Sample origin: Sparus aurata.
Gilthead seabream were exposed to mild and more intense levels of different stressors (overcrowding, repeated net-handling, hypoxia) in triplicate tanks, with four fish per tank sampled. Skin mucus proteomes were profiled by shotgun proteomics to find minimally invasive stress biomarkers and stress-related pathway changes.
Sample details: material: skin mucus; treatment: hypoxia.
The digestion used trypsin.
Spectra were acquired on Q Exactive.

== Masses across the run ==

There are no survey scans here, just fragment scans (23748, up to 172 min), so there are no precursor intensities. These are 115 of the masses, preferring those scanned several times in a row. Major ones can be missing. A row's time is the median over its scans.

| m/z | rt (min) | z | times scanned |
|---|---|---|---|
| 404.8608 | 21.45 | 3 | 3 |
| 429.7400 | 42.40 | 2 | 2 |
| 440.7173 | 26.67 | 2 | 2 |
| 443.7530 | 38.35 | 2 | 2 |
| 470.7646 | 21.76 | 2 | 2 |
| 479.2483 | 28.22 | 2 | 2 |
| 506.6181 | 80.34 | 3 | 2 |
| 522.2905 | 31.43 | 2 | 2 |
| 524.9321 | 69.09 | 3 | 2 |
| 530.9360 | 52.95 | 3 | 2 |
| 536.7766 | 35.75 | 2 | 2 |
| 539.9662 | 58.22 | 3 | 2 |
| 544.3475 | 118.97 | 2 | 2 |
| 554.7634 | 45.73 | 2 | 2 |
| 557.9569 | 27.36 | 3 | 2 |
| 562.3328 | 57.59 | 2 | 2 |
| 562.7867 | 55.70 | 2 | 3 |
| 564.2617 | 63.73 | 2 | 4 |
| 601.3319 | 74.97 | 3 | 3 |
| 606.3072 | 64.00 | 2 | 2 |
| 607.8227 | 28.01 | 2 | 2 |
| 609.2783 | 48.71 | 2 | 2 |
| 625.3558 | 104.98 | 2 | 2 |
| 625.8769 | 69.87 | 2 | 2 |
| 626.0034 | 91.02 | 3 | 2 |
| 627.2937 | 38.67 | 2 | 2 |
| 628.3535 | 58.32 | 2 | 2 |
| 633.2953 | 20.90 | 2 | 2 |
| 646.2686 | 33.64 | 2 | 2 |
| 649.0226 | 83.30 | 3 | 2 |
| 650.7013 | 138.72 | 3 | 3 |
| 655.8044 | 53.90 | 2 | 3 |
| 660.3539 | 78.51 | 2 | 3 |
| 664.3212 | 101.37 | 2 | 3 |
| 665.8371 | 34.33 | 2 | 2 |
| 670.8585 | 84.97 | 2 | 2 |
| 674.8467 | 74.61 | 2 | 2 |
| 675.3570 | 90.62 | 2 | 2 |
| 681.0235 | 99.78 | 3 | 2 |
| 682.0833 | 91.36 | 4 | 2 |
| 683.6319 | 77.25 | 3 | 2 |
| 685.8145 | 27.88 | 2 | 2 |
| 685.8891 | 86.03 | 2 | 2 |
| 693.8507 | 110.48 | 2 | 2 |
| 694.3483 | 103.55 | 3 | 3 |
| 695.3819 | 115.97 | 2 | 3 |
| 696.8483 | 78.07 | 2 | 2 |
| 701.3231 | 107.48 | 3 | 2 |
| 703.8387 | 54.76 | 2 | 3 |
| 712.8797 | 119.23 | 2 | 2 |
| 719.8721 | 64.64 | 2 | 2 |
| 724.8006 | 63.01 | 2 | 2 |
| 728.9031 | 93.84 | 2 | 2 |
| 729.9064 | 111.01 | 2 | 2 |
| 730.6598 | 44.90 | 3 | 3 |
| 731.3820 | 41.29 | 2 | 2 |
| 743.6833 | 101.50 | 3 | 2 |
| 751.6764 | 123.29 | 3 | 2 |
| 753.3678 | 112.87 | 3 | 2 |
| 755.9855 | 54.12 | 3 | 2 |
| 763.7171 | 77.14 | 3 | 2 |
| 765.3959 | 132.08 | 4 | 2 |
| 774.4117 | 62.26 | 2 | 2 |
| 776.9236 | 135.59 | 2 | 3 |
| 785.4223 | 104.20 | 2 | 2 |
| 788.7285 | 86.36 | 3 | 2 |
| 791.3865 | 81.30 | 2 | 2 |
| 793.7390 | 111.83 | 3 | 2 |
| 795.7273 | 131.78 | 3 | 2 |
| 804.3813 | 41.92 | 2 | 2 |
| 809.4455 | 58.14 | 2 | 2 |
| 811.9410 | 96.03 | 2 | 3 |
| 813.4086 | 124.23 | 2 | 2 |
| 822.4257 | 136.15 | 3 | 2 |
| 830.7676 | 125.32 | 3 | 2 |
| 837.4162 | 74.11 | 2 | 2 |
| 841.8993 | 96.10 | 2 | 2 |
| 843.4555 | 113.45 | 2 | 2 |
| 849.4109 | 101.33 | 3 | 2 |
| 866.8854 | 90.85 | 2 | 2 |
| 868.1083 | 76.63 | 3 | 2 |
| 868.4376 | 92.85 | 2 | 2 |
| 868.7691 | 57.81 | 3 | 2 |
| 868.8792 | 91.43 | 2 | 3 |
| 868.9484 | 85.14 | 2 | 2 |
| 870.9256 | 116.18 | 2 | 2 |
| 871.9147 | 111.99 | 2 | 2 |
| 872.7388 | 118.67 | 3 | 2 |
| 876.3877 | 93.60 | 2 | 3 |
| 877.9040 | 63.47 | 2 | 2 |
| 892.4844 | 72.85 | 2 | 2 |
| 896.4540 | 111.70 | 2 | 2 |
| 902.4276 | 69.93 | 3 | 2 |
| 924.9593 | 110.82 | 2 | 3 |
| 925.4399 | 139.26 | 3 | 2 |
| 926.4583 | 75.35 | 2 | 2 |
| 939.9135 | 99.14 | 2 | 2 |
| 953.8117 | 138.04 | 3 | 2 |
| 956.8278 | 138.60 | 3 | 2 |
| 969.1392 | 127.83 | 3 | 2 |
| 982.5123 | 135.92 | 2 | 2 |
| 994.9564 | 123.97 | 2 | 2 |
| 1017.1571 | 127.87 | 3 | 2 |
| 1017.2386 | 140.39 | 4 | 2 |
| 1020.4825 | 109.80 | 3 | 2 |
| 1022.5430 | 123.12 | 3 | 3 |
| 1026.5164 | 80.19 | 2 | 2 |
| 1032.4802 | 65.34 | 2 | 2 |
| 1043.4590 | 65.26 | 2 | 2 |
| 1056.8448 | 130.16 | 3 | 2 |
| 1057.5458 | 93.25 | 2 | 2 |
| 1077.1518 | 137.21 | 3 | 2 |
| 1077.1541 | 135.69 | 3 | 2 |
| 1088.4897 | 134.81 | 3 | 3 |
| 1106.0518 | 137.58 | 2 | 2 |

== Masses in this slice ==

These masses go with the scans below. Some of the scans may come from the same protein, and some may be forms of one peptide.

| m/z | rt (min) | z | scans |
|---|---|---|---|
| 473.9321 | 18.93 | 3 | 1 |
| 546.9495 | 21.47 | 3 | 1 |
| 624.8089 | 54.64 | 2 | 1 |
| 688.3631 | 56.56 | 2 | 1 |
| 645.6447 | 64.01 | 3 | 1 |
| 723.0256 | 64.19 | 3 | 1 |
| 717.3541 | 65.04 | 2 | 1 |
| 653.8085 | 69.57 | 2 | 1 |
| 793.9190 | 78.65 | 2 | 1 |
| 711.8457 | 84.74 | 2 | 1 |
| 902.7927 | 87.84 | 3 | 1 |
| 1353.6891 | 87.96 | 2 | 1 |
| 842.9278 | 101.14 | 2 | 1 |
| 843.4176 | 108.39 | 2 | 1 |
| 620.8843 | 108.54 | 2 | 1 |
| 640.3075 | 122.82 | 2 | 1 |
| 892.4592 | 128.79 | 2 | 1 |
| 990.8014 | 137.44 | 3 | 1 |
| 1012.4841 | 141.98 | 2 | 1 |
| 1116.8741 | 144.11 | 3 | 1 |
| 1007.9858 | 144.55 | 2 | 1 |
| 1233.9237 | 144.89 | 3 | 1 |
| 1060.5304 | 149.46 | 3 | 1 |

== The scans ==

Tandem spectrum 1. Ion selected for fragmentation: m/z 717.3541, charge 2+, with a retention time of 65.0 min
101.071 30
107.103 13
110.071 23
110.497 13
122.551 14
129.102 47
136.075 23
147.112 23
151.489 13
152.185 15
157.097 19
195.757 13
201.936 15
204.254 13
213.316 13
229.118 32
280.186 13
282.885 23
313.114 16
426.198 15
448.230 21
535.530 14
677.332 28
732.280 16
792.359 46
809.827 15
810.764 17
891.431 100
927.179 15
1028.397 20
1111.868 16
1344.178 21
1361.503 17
Candidate: LDNTVVDQTSWR - 90%
From: protein kinase C (PKN2, A0A671XPI9)
Peak annotations: 101.07 = immonium Q | 229.12 = b2 | 426.20 = b4-18 | 448.23 = y3 | 677.33 = y5 | 792.36 = y6 | 891.43 = y7

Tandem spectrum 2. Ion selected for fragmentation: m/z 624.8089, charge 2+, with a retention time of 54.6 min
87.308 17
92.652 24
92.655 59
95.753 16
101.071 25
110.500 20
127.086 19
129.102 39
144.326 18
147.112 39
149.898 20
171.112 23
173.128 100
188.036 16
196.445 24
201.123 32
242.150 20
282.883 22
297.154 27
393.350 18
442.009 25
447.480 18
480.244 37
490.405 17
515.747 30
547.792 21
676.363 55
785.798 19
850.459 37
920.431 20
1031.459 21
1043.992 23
Candidate: SLQDEPVEGFK - 99%
From: a variant or close relative of E2 ubiquitin-conjugating enzyme (ube2r2, A0A671U219)
Peak annotations: 101.07 = immonium Q | 129.10 = y1-18 | 147.11 = y1 | 173.13 = a2 | 201.12 = b2 | 480.24 = y4 | 515.75 = y9-18(2+) | 676.36 = y6 | 920.43 = y8 | 1031.46 = y9-17

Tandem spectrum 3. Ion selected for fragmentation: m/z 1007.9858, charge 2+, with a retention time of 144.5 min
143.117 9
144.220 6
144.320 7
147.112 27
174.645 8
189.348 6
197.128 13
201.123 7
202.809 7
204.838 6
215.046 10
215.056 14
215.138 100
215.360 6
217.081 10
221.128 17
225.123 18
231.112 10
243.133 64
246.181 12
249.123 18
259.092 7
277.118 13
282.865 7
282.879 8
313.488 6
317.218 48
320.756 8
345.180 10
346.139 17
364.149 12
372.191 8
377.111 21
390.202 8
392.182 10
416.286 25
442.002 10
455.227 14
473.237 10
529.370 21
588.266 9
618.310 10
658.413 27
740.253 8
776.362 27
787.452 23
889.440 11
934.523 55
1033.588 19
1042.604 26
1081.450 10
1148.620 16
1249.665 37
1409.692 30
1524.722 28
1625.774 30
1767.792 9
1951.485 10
Candidate: not identified

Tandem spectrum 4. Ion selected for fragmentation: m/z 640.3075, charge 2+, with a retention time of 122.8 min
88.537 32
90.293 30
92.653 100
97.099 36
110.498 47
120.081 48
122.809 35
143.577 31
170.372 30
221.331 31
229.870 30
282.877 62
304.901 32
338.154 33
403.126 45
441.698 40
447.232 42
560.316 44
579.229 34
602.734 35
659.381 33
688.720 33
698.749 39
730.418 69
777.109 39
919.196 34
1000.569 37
Candidate: [+42.0106]-MNDFAVLNTGR - 99%
From: alcohol dehydrogenase (NADP(+)) (AKR1A1, A0A671UXD9)
Peak annotations: 120.08 = immonium F | 403.13 = b3 | 447.23 = y4 | 560.32 = y5 | 659.38 = y6 | 730.42 = y7

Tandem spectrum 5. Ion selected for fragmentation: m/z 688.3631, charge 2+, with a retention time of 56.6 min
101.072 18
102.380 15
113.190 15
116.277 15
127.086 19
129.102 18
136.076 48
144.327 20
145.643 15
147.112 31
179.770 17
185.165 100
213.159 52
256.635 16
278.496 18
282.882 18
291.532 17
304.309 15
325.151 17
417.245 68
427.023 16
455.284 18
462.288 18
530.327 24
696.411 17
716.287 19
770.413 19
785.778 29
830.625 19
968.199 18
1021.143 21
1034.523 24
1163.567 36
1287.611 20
Candidate: IVEENNFLAAQK - 90%
From: non-specific serine/threonine protein kinase (STK10, A0A671X4Z8)
Peak annotations: 101.07 = immonium Q | 129.10 = y1-18 | 147.11 = y1 | 185.17 = a2 | 213.16 = b2 | 417.25 = y4 | 530.33 = y5 | 1034.52 = y9 | 1163.57 = y10

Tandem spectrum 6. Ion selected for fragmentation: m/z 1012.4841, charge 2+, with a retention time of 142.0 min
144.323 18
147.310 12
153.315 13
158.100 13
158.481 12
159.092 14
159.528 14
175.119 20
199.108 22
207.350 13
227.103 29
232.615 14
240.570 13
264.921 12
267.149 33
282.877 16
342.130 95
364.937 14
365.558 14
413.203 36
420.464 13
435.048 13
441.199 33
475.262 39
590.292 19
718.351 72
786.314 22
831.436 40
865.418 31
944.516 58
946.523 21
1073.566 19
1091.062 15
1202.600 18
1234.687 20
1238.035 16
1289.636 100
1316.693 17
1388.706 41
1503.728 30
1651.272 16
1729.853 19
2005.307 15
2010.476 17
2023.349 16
Candidate: FFPEDVSEELIQDATQR - 99%
From: Moesin a (MSN, A0A671WQX7)
Peak annotations: 175.12 = y1 | 199.11 = int(PE-28) | 227.10 = int(PE) | 267.15 = a2 | 342.13 = int(PED) | 441.20 = int(PEDV) | 475.26 = y4 | 590.29 = y5 | 718.35 = y6 | 831.44 = y7 | 865.42 = y15(2+) | 944.52 = y8 | 1073.57 = y9 | 1202.60 = y10 | 1289.64 = y11 | 1388.71 = y12 | 1503.73 = y13

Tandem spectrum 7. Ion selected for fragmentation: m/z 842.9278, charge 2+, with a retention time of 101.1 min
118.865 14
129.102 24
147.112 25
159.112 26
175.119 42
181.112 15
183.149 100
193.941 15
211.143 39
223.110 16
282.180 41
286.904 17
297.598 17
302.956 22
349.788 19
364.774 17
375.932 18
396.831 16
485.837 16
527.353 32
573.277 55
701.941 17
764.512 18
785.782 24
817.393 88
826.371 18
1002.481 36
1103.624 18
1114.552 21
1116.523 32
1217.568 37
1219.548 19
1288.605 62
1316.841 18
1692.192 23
Candidate: SVPIATNGQPFPWDR - 99%
From: Aminopeptidase (ERAP1, A0A671WWM2)
Peak annotations: 159.11 = a2 | 175.12 = y1 | 282.18 = int(PIA) | 573.28 = y4 | 817.39 = y6 | 1002.48 = y8 | 1116.52 = y9 | 1217.57 = y10 | 1288.61 = y11

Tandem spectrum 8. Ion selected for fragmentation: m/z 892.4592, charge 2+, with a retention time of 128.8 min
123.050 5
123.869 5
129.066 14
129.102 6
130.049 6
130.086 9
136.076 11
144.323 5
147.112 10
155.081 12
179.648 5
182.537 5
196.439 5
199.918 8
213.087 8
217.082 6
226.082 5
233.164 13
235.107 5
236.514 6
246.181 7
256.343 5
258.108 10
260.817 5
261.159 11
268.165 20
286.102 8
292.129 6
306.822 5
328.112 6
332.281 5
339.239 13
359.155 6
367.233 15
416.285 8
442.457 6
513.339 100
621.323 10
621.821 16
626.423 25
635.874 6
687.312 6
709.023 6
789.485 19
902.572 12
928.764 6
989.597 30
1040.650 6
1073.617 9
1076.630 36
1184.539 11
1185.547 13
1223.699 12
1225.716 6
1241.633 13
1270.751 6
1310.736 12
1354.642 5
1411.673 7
Candidate: GAETDSFSSLYLPGLVK - 99%
From: 26S proteasome non-ATPase regulatory subunit 5 (PSMD5, A0A671W8D0)
Peak annotations: 129.07 = b2 | 129.10 = y1-18 | 130.09 = y1-17 | 136.08 = immonium Y | 147.11 = y1 | 155.08 = int(PG) | 217.08 = int(TD) | 235.11 = int(SF) | 246.18 = y2 | 258.11 = b3 | 268.17 = int(LPG) | 359.16 = b4 | 367.23 = int(PGLV) | 416.29 = y4 | 513.34 = y5 | 626.42 = y6 | 789.49 = y7 | 902.57 = y8 | 989.60 = y9 | 1076.63 = y10 | 1223.70 = y11 | 1310.74 = y12

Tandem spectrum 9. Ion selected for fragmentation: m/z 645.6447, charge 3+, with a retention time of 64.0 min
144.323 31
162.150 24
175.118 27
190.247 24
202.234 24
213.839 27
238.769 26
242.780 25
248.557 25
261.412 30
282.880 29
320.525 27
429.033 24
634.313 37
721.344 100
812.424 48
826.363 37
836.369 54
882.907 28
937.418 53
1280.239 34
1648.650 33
Candidate: GLIDRQEWTDSGSVSER - 99%
From: Aminopeptidase (ERAP1, A0A671WWM2)
Peak annotations: 175.12 = y1 | 634.31 = y6 | 721.34 = y7 | 812.42 = b7 | 826.36 = y14(2+) | 836.37 = y8 | 882.91 = y15(2+) | 937.42 = y9

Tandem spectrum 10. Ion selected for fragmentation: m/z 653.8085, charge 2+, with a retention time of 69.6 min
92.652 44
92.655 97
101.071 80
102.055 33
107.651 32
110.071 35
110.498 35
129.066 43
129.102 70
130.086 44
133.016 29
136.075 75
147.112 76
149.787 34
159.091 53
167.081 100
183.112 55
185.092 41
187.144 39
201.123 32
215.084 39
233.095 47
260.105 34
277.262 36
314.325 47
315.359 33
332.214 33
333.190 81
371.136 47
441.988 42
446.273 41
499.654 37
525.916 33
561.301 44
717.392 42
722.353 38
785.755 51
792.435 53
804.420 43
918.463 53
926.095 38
Candidate: EMQNSGVDLWK - 99%
From: Glutathione reductase (GSR, A0A671XW88)
Peak annotations: 101.07 = immonium Q | 102.06 = a1 | 129.10 = y1-18 | 130.09 = y1-17 | 147.11 = y1 | 159.09 = immonium W | 233.10 = a2 | 333.19 = y2 | 371.14 = b3-18 | 446.27 = y3 | 561.30 = y4 | 717.39 = y6 | 804.42 = y7 | 918.46 = y8

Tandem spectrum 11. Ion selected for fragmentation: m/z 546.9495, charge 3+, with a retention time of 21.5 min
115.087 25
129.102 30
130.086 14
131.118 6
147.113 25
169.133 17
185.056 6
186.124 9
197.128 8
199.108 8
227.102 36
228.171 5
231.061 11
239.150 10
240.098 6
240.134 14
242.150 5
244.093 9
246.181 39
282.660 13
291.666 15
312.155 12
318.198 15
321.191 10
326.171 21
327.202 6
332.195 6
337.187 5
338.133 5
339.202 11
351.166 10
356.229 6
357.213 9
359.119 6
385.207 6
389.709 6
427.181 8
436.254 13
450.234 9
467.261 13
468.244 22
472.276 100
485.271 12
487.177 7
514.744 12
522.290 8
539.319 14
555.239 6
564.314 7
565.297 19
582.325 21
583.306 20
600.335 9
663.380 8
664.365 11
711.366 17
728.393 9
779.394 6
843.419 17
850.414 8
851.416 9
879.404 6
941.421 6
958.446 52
Candidate: QKVEPVDDQQPEVK - 99%
From: Kinectin 1 (KTN1, A0A671USY5)
Peak annotations: 129.10 = y1-18 | 130.09 = y1-17 | 147.11 = y1 | 169.13 = int(PV-28) | 197.13 = int(PV) | 199.11 = int(EP-28) | 227.10 = int(EP) | 228.17 = y2-18 | 231.06 = int(DD) | 239.15 = b2-18 | 240.13 = b2-17 | 244.09 = int(DQ) | 246.18 = y2 | 282.66 = b5-18(2+) | 291.67 = b5(2+) | 312.16 = int(PVD) | 326.17 = int(VEP) | 332.20 = b6-18(2+) | 339.20 = b3-17 | 356.23 = b3 | 357.21 = y3-18 | 359.12 = int(DDQ) | 389.71 = b7-18(2+) | 427.18 = int(PVDD) | 467.26 = b4-18 | 468.24 = b4-17 | 472.28 = y4 | 485.27 = b4 | 487.18 = int(DDQQ) | 555.24 = int(PVDDQ) | 564.31 = b5-18 | 565.30 = b5-17 | 582.33 = b5 | 583.31 = y5-17 | 600.34 = y5 | 663.38 = b6-18 | 664.37 = b6-17 | 711.37 = y6-17 | 728.39 = y6 | 779.39 = b7-17 | 843.42 = y7 | 941.42 = y8-17 | 958.45 = y8

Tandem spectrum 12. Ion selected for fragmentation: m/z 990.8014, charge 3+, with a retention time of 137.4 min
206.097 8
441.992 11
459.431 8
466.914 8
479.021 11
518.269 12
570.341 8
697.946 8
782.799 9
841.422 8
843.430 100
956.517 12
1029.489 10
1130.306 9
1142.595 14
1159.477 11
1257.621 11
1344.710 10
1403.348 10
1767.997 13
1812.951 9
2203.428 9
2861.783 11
Candidate: ALAEEGGESGEELSPVSADWLPDLSAGQR - 60%; alternatively something else - 40%
From: SAM and SH3 domain containing 3 (SASH3, A0A671W359), if the peptide is right
Peak annotations: 518.27 = y5 | 843.43 = y8 | 956.52 = y9 | 1142.60 = y10 | 1159.48 = b12 | 1257.62 = y11

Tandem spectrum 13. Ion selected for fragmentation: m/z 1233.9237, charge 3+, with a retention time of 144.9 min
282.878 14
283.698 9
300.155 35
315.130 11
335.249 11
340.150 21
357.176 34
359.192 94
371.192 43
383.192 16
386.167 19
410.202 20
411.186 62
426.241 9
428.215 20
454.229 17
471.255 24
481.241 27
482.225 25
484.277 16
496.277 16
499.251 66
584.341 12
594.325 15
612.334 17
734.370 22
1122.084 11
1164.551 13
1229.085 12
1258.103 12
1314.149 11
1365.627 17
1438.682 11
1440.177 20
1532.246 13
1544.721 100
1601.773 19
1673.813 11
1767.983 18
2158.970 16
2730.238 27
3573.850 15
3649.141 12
Candidate: QDLAAIPDFQSGAMENWGLTTYRETGLLFDPDK - 90%
From: Aminopeptidase (ERAP1, A0A671WWM2)
Peak annotations: 300.16 = int(DLA) | 340.15 = b3-17 | 357.18 = b3 | 359.19 = y3 | 371.19 = int(DLAA) | 410.20 = b4-18 | 411.19 = b4-17 | 428.22 = b4 | 471.26 = a5 | 481.24 = b5-18 | 482.23 = b5-17 | 499.25 = b5 | 584.34 = a6 | 594.33 = b6-18 | 612.33 = b6 | 734.37 = y6 | 1229.09 = y21(2+) | 1438.68 = y25(2+) | 1544.72 = y27(2+)

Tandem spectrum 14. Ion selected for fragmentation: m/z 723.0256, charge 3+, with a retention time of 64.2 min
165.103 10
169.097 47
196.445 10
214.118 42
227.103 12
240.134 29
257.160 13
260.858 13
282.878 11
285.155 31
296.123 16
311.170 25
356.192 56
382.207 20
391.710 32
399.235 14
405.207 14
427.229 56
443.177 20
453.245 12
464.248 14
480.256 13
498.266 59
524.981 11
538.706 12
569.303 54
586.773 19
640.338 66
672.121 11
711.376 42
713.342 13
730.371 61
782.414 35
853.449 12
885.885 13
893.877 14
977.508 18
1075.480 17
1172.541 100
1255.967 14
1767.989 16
Candidate: AAAAAAAAAAAAAAPSEEPEVNGSK - 99%
From: Kinectin 1 (KTN1, A0A671USY5)
Peak annotations: 169.10 = int(AP) | 214.12 = b3 | 227.10 = int(EP) | 240.13 = int(AAP) | 257.16 = a4 | 285.16 = b4 | 311.17 = int(AAAP) | 356.19 = b5 | 399.24 = a6 | 405.21 = y4 | 427.23 = b6 | 443.18 = int(PSEE) | 480.26 = b7-18 | 498.27 = b7 | 569.30 = b8 | 586.77 = y11(2+) | 640.34 = b9 | 711.38 = b10 | 713.34 = y7-17 | 730.37 = y7 | 782.41 = b11 | 853.45 = b12 | 977.51 = b14-18 | 1075.48 = y10 | 1172.54 = y11

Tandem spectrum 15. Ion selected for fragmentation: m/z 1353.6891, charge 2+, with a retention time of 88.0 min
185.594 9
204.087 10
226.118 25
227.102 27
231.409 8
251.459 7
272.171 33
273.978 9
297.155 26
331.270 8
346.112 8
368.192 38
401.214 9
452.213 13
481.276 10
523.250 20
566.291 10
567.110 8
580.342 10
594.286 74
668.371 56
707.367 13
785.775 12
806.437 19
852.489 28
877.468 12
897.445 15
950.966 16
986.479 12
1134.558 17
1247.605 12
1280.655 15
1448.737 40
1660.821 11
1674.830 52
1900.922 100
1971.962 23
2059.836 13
Candidate: IVPEPQAAPEPEPAPESDALPVAEPR - 90%
From: Reticulon (rtn4a, A0A671YGD4)
Peak annotations: 226.12 = int(PQ) | 227.10 = int(PE) | 272.17 = y2 | 297.16 = int(PQA) | 368.19 = int(PQAA) | 401.21 = y3 | 452.21 = int(PEPQ) | 523.25 = int(PEPQA) | 594.29 = int(PEPQAA) | 668.37 = y6 | 806.44 = b8 | 852.49 = y8 | 950.97 = y18(2+) | 986.48 = y19(2+) | 1134.56 = y22(2+) | 1247.61 = y24(2+) | 1280.66 = y12 | 1448.74 = y14 | 1674.83 = y16 | 1900.92 = y18 | 1971.96 = y19

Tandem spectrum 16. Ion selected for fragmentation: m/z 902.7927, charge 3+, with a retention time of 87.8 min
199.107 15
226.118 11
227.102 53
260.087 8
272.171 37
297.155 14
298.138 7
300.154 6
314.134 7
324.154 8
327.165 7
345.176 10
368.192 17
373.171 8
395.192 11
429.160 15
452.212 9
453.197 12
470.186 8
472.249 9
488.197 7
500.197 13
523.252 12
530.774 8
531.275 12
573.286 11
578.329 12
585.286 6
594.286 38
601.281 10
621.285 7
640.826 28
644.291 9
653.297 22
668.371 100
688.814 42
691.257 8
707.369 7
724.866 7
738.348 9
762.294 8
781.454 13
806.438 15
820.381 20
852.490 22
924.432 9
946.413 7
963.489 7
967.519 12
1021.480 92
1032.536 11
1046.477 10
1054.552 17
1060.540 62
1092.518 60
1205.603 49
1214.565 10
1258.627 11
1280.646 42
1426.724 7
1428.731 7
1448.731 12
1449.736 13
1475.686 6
The same neutral mass as scan 15, in a different charge state and at about the same time. The peaks in common include scan 15's b8, y2, y6, y8, y12 and y14.
Candidate: IVPEPQAAPEPEPAPESDALPVAEPR - 90%
From: Reticulon (rtn4a, A0A671YGD4)
Peak annotations: 272.17 = y2 | 297.16 = int(PQA) | 298.14 = int(APE) | 300.15 = int(DAL) | 314.13 = int(PES) | 324.15 = int(PEP) | 368.19 = int(PQAA) | 395.19 = int(APEP) | 429.16 = int(PESD) | 452.21 = int(PEPQ) | 453.20 = int(PEPE) | 472.25 = y4 | 500.20 = int(PESDA) | 523.25 = int(PEPQA) | 594.29 = int(PEPQAA) | 621.29 = int(PEPEPA) | 640.83 = y12(2+) | 668.37 = y6 | 724.87 = y14(2+) | 781.45 = y7 | 806.44 = b8 | 852.49 = y8 | 967.52 = y9 | 1032.54 = b10 | 1054.55 = y10 | 1258.63 = b12 | 1280.65 = y12 | 1426.72 = b14 | 1448.73 = y14 | 1449.74 = y14+i
Probable second peptide in the scan: EVSDGIIAPGYDEEALK [z=2] - 488.20 = b5 | 601.28 = b6 | 924.43 = y8 | 1021.48 = y9 | 1092.52 = y10 | 1205.60 = y11

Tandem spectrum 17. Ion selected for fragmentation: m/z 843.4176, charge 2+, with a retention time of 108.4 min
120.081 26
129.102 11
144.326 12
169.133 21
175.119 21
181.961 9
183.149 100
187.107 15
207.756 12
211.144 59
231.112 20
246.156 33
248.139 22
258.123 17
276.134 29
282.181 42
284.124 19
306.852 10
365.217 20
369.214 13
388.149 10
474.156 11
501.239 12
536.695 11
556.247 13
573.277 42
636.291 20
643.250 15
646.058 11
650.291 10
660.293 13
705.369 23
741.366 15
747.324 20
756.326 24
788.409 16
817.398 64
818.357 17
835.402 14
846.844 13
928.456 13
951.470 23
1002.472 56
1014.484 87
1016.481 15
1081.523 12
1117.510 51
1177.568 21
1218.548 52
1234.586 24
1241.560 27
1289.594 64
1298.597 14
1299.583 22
Against scan 7, this peptide measures about 0.98 Da heavier. Recurring here: scan 7's y1, y4, y6 and y8. Moved by the same mass: scan 7's y9 to 1117.51, y10 to 1218.55, y11 to 1289.59.
Candidate: SVPIATN[+0.9840]GQPFPWDR - 99%
From: Aminopeptidase (ERAP1, A0A671WWM2)
Peak annotations: 120.08 = immonium F | 175.12 = y1 | 187.11 = b2 | 282.18 = int(PIA) | 556.25 = y4-17 | 573.28 = y4 | 636.29 = y11-18(2+) | 741.37 = b8 | 817.40 = y6 | 1002.47 = y8 | 1117.51 = y9 | 1218.55 = y10 | 1289.59 = y11

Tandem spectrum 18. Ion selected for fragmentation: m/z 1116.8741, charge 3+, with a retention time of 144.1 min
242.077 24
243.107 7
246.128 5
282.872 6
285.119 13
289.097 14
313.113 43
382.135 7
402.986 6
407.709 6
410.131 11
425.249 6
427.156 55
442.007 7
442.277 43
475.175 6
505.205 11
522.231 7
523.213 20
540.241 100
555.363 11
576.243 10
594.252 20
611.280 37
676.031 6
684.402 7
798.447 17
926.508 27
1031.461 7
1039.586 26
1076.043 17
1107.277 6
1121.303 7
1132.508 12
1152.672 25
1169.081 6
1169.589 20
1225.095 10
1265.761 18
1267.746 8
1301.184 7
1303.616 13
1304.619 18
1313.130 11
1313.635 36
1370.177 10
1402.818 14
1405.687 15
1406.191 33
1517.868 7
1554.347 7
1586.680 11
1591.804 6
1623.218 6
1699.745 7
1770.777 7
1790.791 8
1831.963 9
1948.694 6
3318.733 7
Candidate: SN[-17.0265]GANLAIC[+57.0215]QWGFDDEANHLLLQNELPAVR - 70%; alternatively something else - 30%
From: T-complex protein 1 subunit epsilon (CCT5, A0A671XH78), if the peptide is right
Peak annotations: 242.08 = b3 | 243.11 = int(QN) | 285.12 = a4 | 289.10 = int(C[+57.0215]Q) | 313.11 = b4 | 410.13 = b5-17 | 425.25 = y4-17 | 427.16 = b5 | 442.28 = y4 | 475.18 = int(C[+57.0215]QW) | 522.23 = b6-18 | 523.21 = b6-17 | 540.24 = b6 | 555.36 = y5 | 594.25 = b7-17 | 611.28 = b7 | 684.40 = y6 | 798.45 = y7 | 926.51 = y8 | 1039.59 = y9 | 1076.04 = y19(2+) | 1152.67 = y10 | 1169.08 = y20(2+) | 1265.76 = y11 | 1304.62 = y22-17(2+) | 1313.13 = y22(2+) | 1402.82 = y12 | 1831.96 = y16

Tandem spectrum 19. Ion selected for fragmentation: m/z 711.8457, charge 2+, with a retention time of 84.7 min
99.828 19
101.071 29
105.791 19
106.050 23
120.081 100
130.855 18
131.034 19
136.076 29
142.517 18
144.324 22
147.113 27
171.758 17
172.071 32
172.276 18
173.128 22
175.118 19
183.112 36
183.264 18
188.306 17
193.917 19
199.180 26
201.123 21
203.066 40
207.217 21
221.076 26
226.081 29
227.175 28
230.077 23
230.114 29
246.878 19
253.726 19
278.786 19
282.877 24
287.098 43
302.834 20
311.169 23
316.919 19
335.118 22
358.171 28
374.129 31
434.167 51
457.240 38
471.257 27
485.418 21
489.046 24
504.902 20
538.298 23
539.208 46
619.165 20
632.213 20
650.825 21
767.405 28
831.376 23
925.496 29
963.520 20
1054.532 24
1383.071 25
Candidate: VTQQLNTVFGNDS - 99%
From: GMP reductase (GMPR2, A0A671UPA9)
Peak annotations: 101.07 = immonium Q | 106.05 = y1 | 120.08 = immonium F | 173.13 = a2 | 183.11 = b2-18 | 201.12 = b2 | 203.07 = y2-18 | 221.08 = y2 | 287.10 = int(GND) | 311.17 = b3-18 | 335.12 = y3 | 358.17 = int(TQQ) | 374.13 = y4-18 | 434.17 = int(FGND) | 457.24 = b4 | 471.26 = int(TQQL) | 539.21 = y5 | 767.41 = b7-18

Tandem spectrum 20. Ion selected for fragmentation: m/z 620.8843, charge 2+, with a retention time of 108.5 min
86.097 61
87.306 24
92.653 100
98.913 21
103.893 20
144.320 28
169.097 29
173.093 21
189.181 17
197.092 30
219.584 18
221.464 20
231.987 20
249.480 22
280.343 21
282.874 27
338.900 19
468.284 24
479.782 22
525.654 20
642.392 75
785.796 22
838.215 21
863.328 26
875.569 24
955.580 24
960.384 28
Candidate: TALLSIPVSALR - 90%
From: 26S proteasome non-ATPase regulatory subunit 5 (PSMD5, A0A671W8D0)
Peak annotations: 86.10 = immonium L/I | 173.09 = b2 | 468.28 = b5-18 | 642.39 = y6 | 955.58 = y9

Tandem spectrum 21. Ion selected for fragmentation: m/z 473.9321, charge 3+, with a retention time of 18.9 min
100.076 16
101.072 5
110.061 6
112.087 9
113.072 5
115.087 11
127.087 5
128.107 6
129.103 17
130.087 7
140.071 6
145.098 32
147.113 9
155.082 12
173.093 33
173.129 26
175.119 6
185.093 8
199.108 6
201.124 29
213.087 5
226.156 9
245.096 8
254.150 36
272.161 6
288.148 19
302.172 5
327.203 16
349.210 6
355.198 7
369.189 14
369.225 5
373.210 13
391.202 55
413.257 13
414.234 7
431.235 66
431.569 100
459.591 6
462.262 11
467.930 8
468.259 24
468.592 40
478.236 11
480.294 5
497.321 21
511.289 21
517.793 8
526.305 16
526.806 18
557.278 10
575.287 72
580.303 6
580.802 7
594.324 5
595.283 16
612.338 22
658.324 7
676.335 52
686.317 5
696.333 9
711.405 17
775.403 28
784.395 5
Candidate: [-17.0265]-QTRPETARPRPK - 99%
From: Ribosomal protein S10 (RPS10, A0A671YT25)
Peak annotations: 101.07 = immonium Q | 112.09 = immonium R-17 | 129.10 = y1-18 | 130.09 = y1-17 | 147.11 = y1 | 185.09 = a2 | 213.09 = b2 | 226.16 = y2-18 | 369.19 = b3 | 413.26 = y7(2+) | 467.93 = prec-18(3+) | 468.26 = prec-17(3+) | 468.59 = prec-17(3+)+i | 480.29 = y4-17 | 497.32 = y4 | 517.79 = y9-17(2+) | 526.31 = y9(2+) | 526.81 = y9(2+)+i | 580.30 = b10-17(2+) | 580.80 = b10-17(2+)+i | 595.28 = b5 | 696.33 = b6

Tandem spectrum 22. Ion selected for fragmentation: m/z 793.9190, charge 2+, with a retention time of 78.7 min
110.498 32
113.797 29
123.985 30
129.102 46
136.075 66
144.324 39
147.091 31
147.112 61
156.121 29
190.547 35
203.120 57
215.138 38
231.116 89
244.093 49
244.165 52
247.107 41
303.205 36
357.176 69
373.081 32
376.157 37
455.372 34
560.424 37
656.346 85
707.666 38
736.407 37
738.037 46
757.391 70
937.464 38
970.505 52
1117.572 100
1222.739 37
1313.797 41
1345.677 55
Candidate: IQDIFNVTPQQQR - 99%
From: E3 ubiquitin-protein ligase UHRF (UHRF2, A0A671YCG4)
Peak annotations: 357.18 = b3 | 656.35 = y5 | 757.39 = y6 | 970.51 = y8 | 1117.57 = y9 | 1345.68 = y11

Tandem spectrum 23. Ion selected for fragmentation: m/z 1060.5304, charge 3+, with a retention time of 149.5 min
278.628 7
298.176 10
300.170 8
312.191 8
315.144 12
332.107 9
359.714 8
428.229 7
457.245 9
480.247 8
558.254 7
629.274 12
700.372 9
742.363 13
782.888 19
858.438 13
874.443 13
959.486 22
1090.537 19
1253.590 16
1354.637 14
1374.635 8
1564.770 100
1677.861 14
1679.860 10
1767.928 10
Candidate: TDDPSLIEGFLWQIPLTYMTSASSTIHR - 90%
From: Aminopeptidase (ERAP1, A0A671WWM2)
Peak annotations: 298.18 = int(PSL) | 300.17 = int(LW) | 312.19 = int(PLT) | 315.14 = int(WQ) | 332.11 = b3 | 428.23 = int(LWQ) | 480.25 = y9(2+) | 629.27 = b6 | 700.37 = y6 | 742.36 = b7 | 782.89 = y14(2+) | 858.44 = y8 | 959.49 = y9 | 1253.59 = y11 | 1354.64 = y12 | 1564.77 = y14 | 1677.86 = y15

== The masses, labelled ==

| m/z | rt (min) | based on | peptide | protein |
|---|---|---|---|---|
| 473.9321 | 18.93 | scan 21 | [-17.0265]-QTRPETARPRPK | RPS10 |
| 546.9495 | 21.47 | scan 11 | QKVEPVDDQQPEVK | KTN1 |
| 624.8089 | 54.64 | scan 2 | SLQDEPVEGFK | a variant or close relative of ube2r2 |
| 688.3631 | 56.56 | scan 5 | IVEENNFLAAQK | STK10 |
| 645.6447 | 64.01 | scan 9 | GLIDRQEWTDSGSVSER | ERAP1 |
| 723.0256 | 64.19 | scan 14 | AAAAAAAAAAAAAAPSEEPEVNGSK | KTN1 |
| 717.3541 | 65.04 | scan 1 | LDNTVVDQTSWR | PKN2 |
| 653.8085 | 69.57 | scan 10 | EMQNSGVDLWK | GSR |
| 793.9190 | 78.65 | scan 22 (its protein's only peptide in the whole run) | IQDIFNVTPQQQR | UHRF2 (rests on one peptide) |
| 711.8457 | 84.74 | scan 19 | VTQQLNTVFGNDS | GMPR2 |
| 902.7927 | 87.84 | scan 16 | IVPEPQAAPEPEPAPESDALPVAEPR | rtn4a |
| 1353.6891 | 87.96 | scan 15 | IVPEPQAAPEPEPAPESDALPVAEPR | rtn4a |
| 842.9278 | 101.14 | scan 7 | SVPIATNGQPFPWDR | ERAP1 |
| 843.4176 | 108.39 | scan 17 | SVPIATN[+0.9840]GQPFPWDR | ERAP1 |
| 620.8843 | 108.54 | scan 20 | TALLSIPVSALR | PSMD5 |
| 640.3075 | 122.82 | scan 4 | [+42.0106]-MNDFAVLNTGR | AKR1A1 |
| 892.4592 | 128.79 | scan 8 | GAETDSFSSLYLPGLVK | PSMD5 |
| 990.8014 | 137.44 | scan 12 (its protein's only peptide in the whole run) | ALAEEGGESGEELSPVSADWLPDLSAGQR (uncertain) | SASH3, if the peptide is right (rests on one peptide) |
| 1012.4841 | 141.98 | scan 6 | FFPEDVSEELIQDATQR | MSN |
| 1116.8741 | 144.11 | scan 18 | SN[-17.0265]GANLAIC[+57.0215]QWGFDDEANHLLLQNELPAVR (uncertain) | CCT5, if the peptide is right |
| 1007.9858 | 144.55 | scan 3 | unassigned | - |
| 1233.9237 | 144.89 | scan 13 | QDLAAIPDFQSGAMENWGLTTYRETGLLFDPDK | ERAP1 |
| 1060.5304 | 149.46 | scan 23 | TDDPSLIEGFLWQIPLTYMTSASSTIHR | ERAP1 |

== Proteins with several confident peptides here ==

- Scans 7, 9, 13, 17 and 23: 4 peptides of Aminopeptidase (ERAP1, A0A671WWM2). These scans cover residues 30-44, 295-327, 546-573 and 703-719 of its 940 residues.
- Scans 8 and 20: 2 peptides of 26S proteasome non-ATPase regulatory subunit 5 (PSMD5, A0A671W8D0). These scans cover residues 33-44 and 264-280 of its 509 residues.
- Scans 11 and 14: 2 peptides of Kinectin 1 (KTN1, A0A671USY5). These scans cover residues 147-171 and 225-238 of its 1242 residues.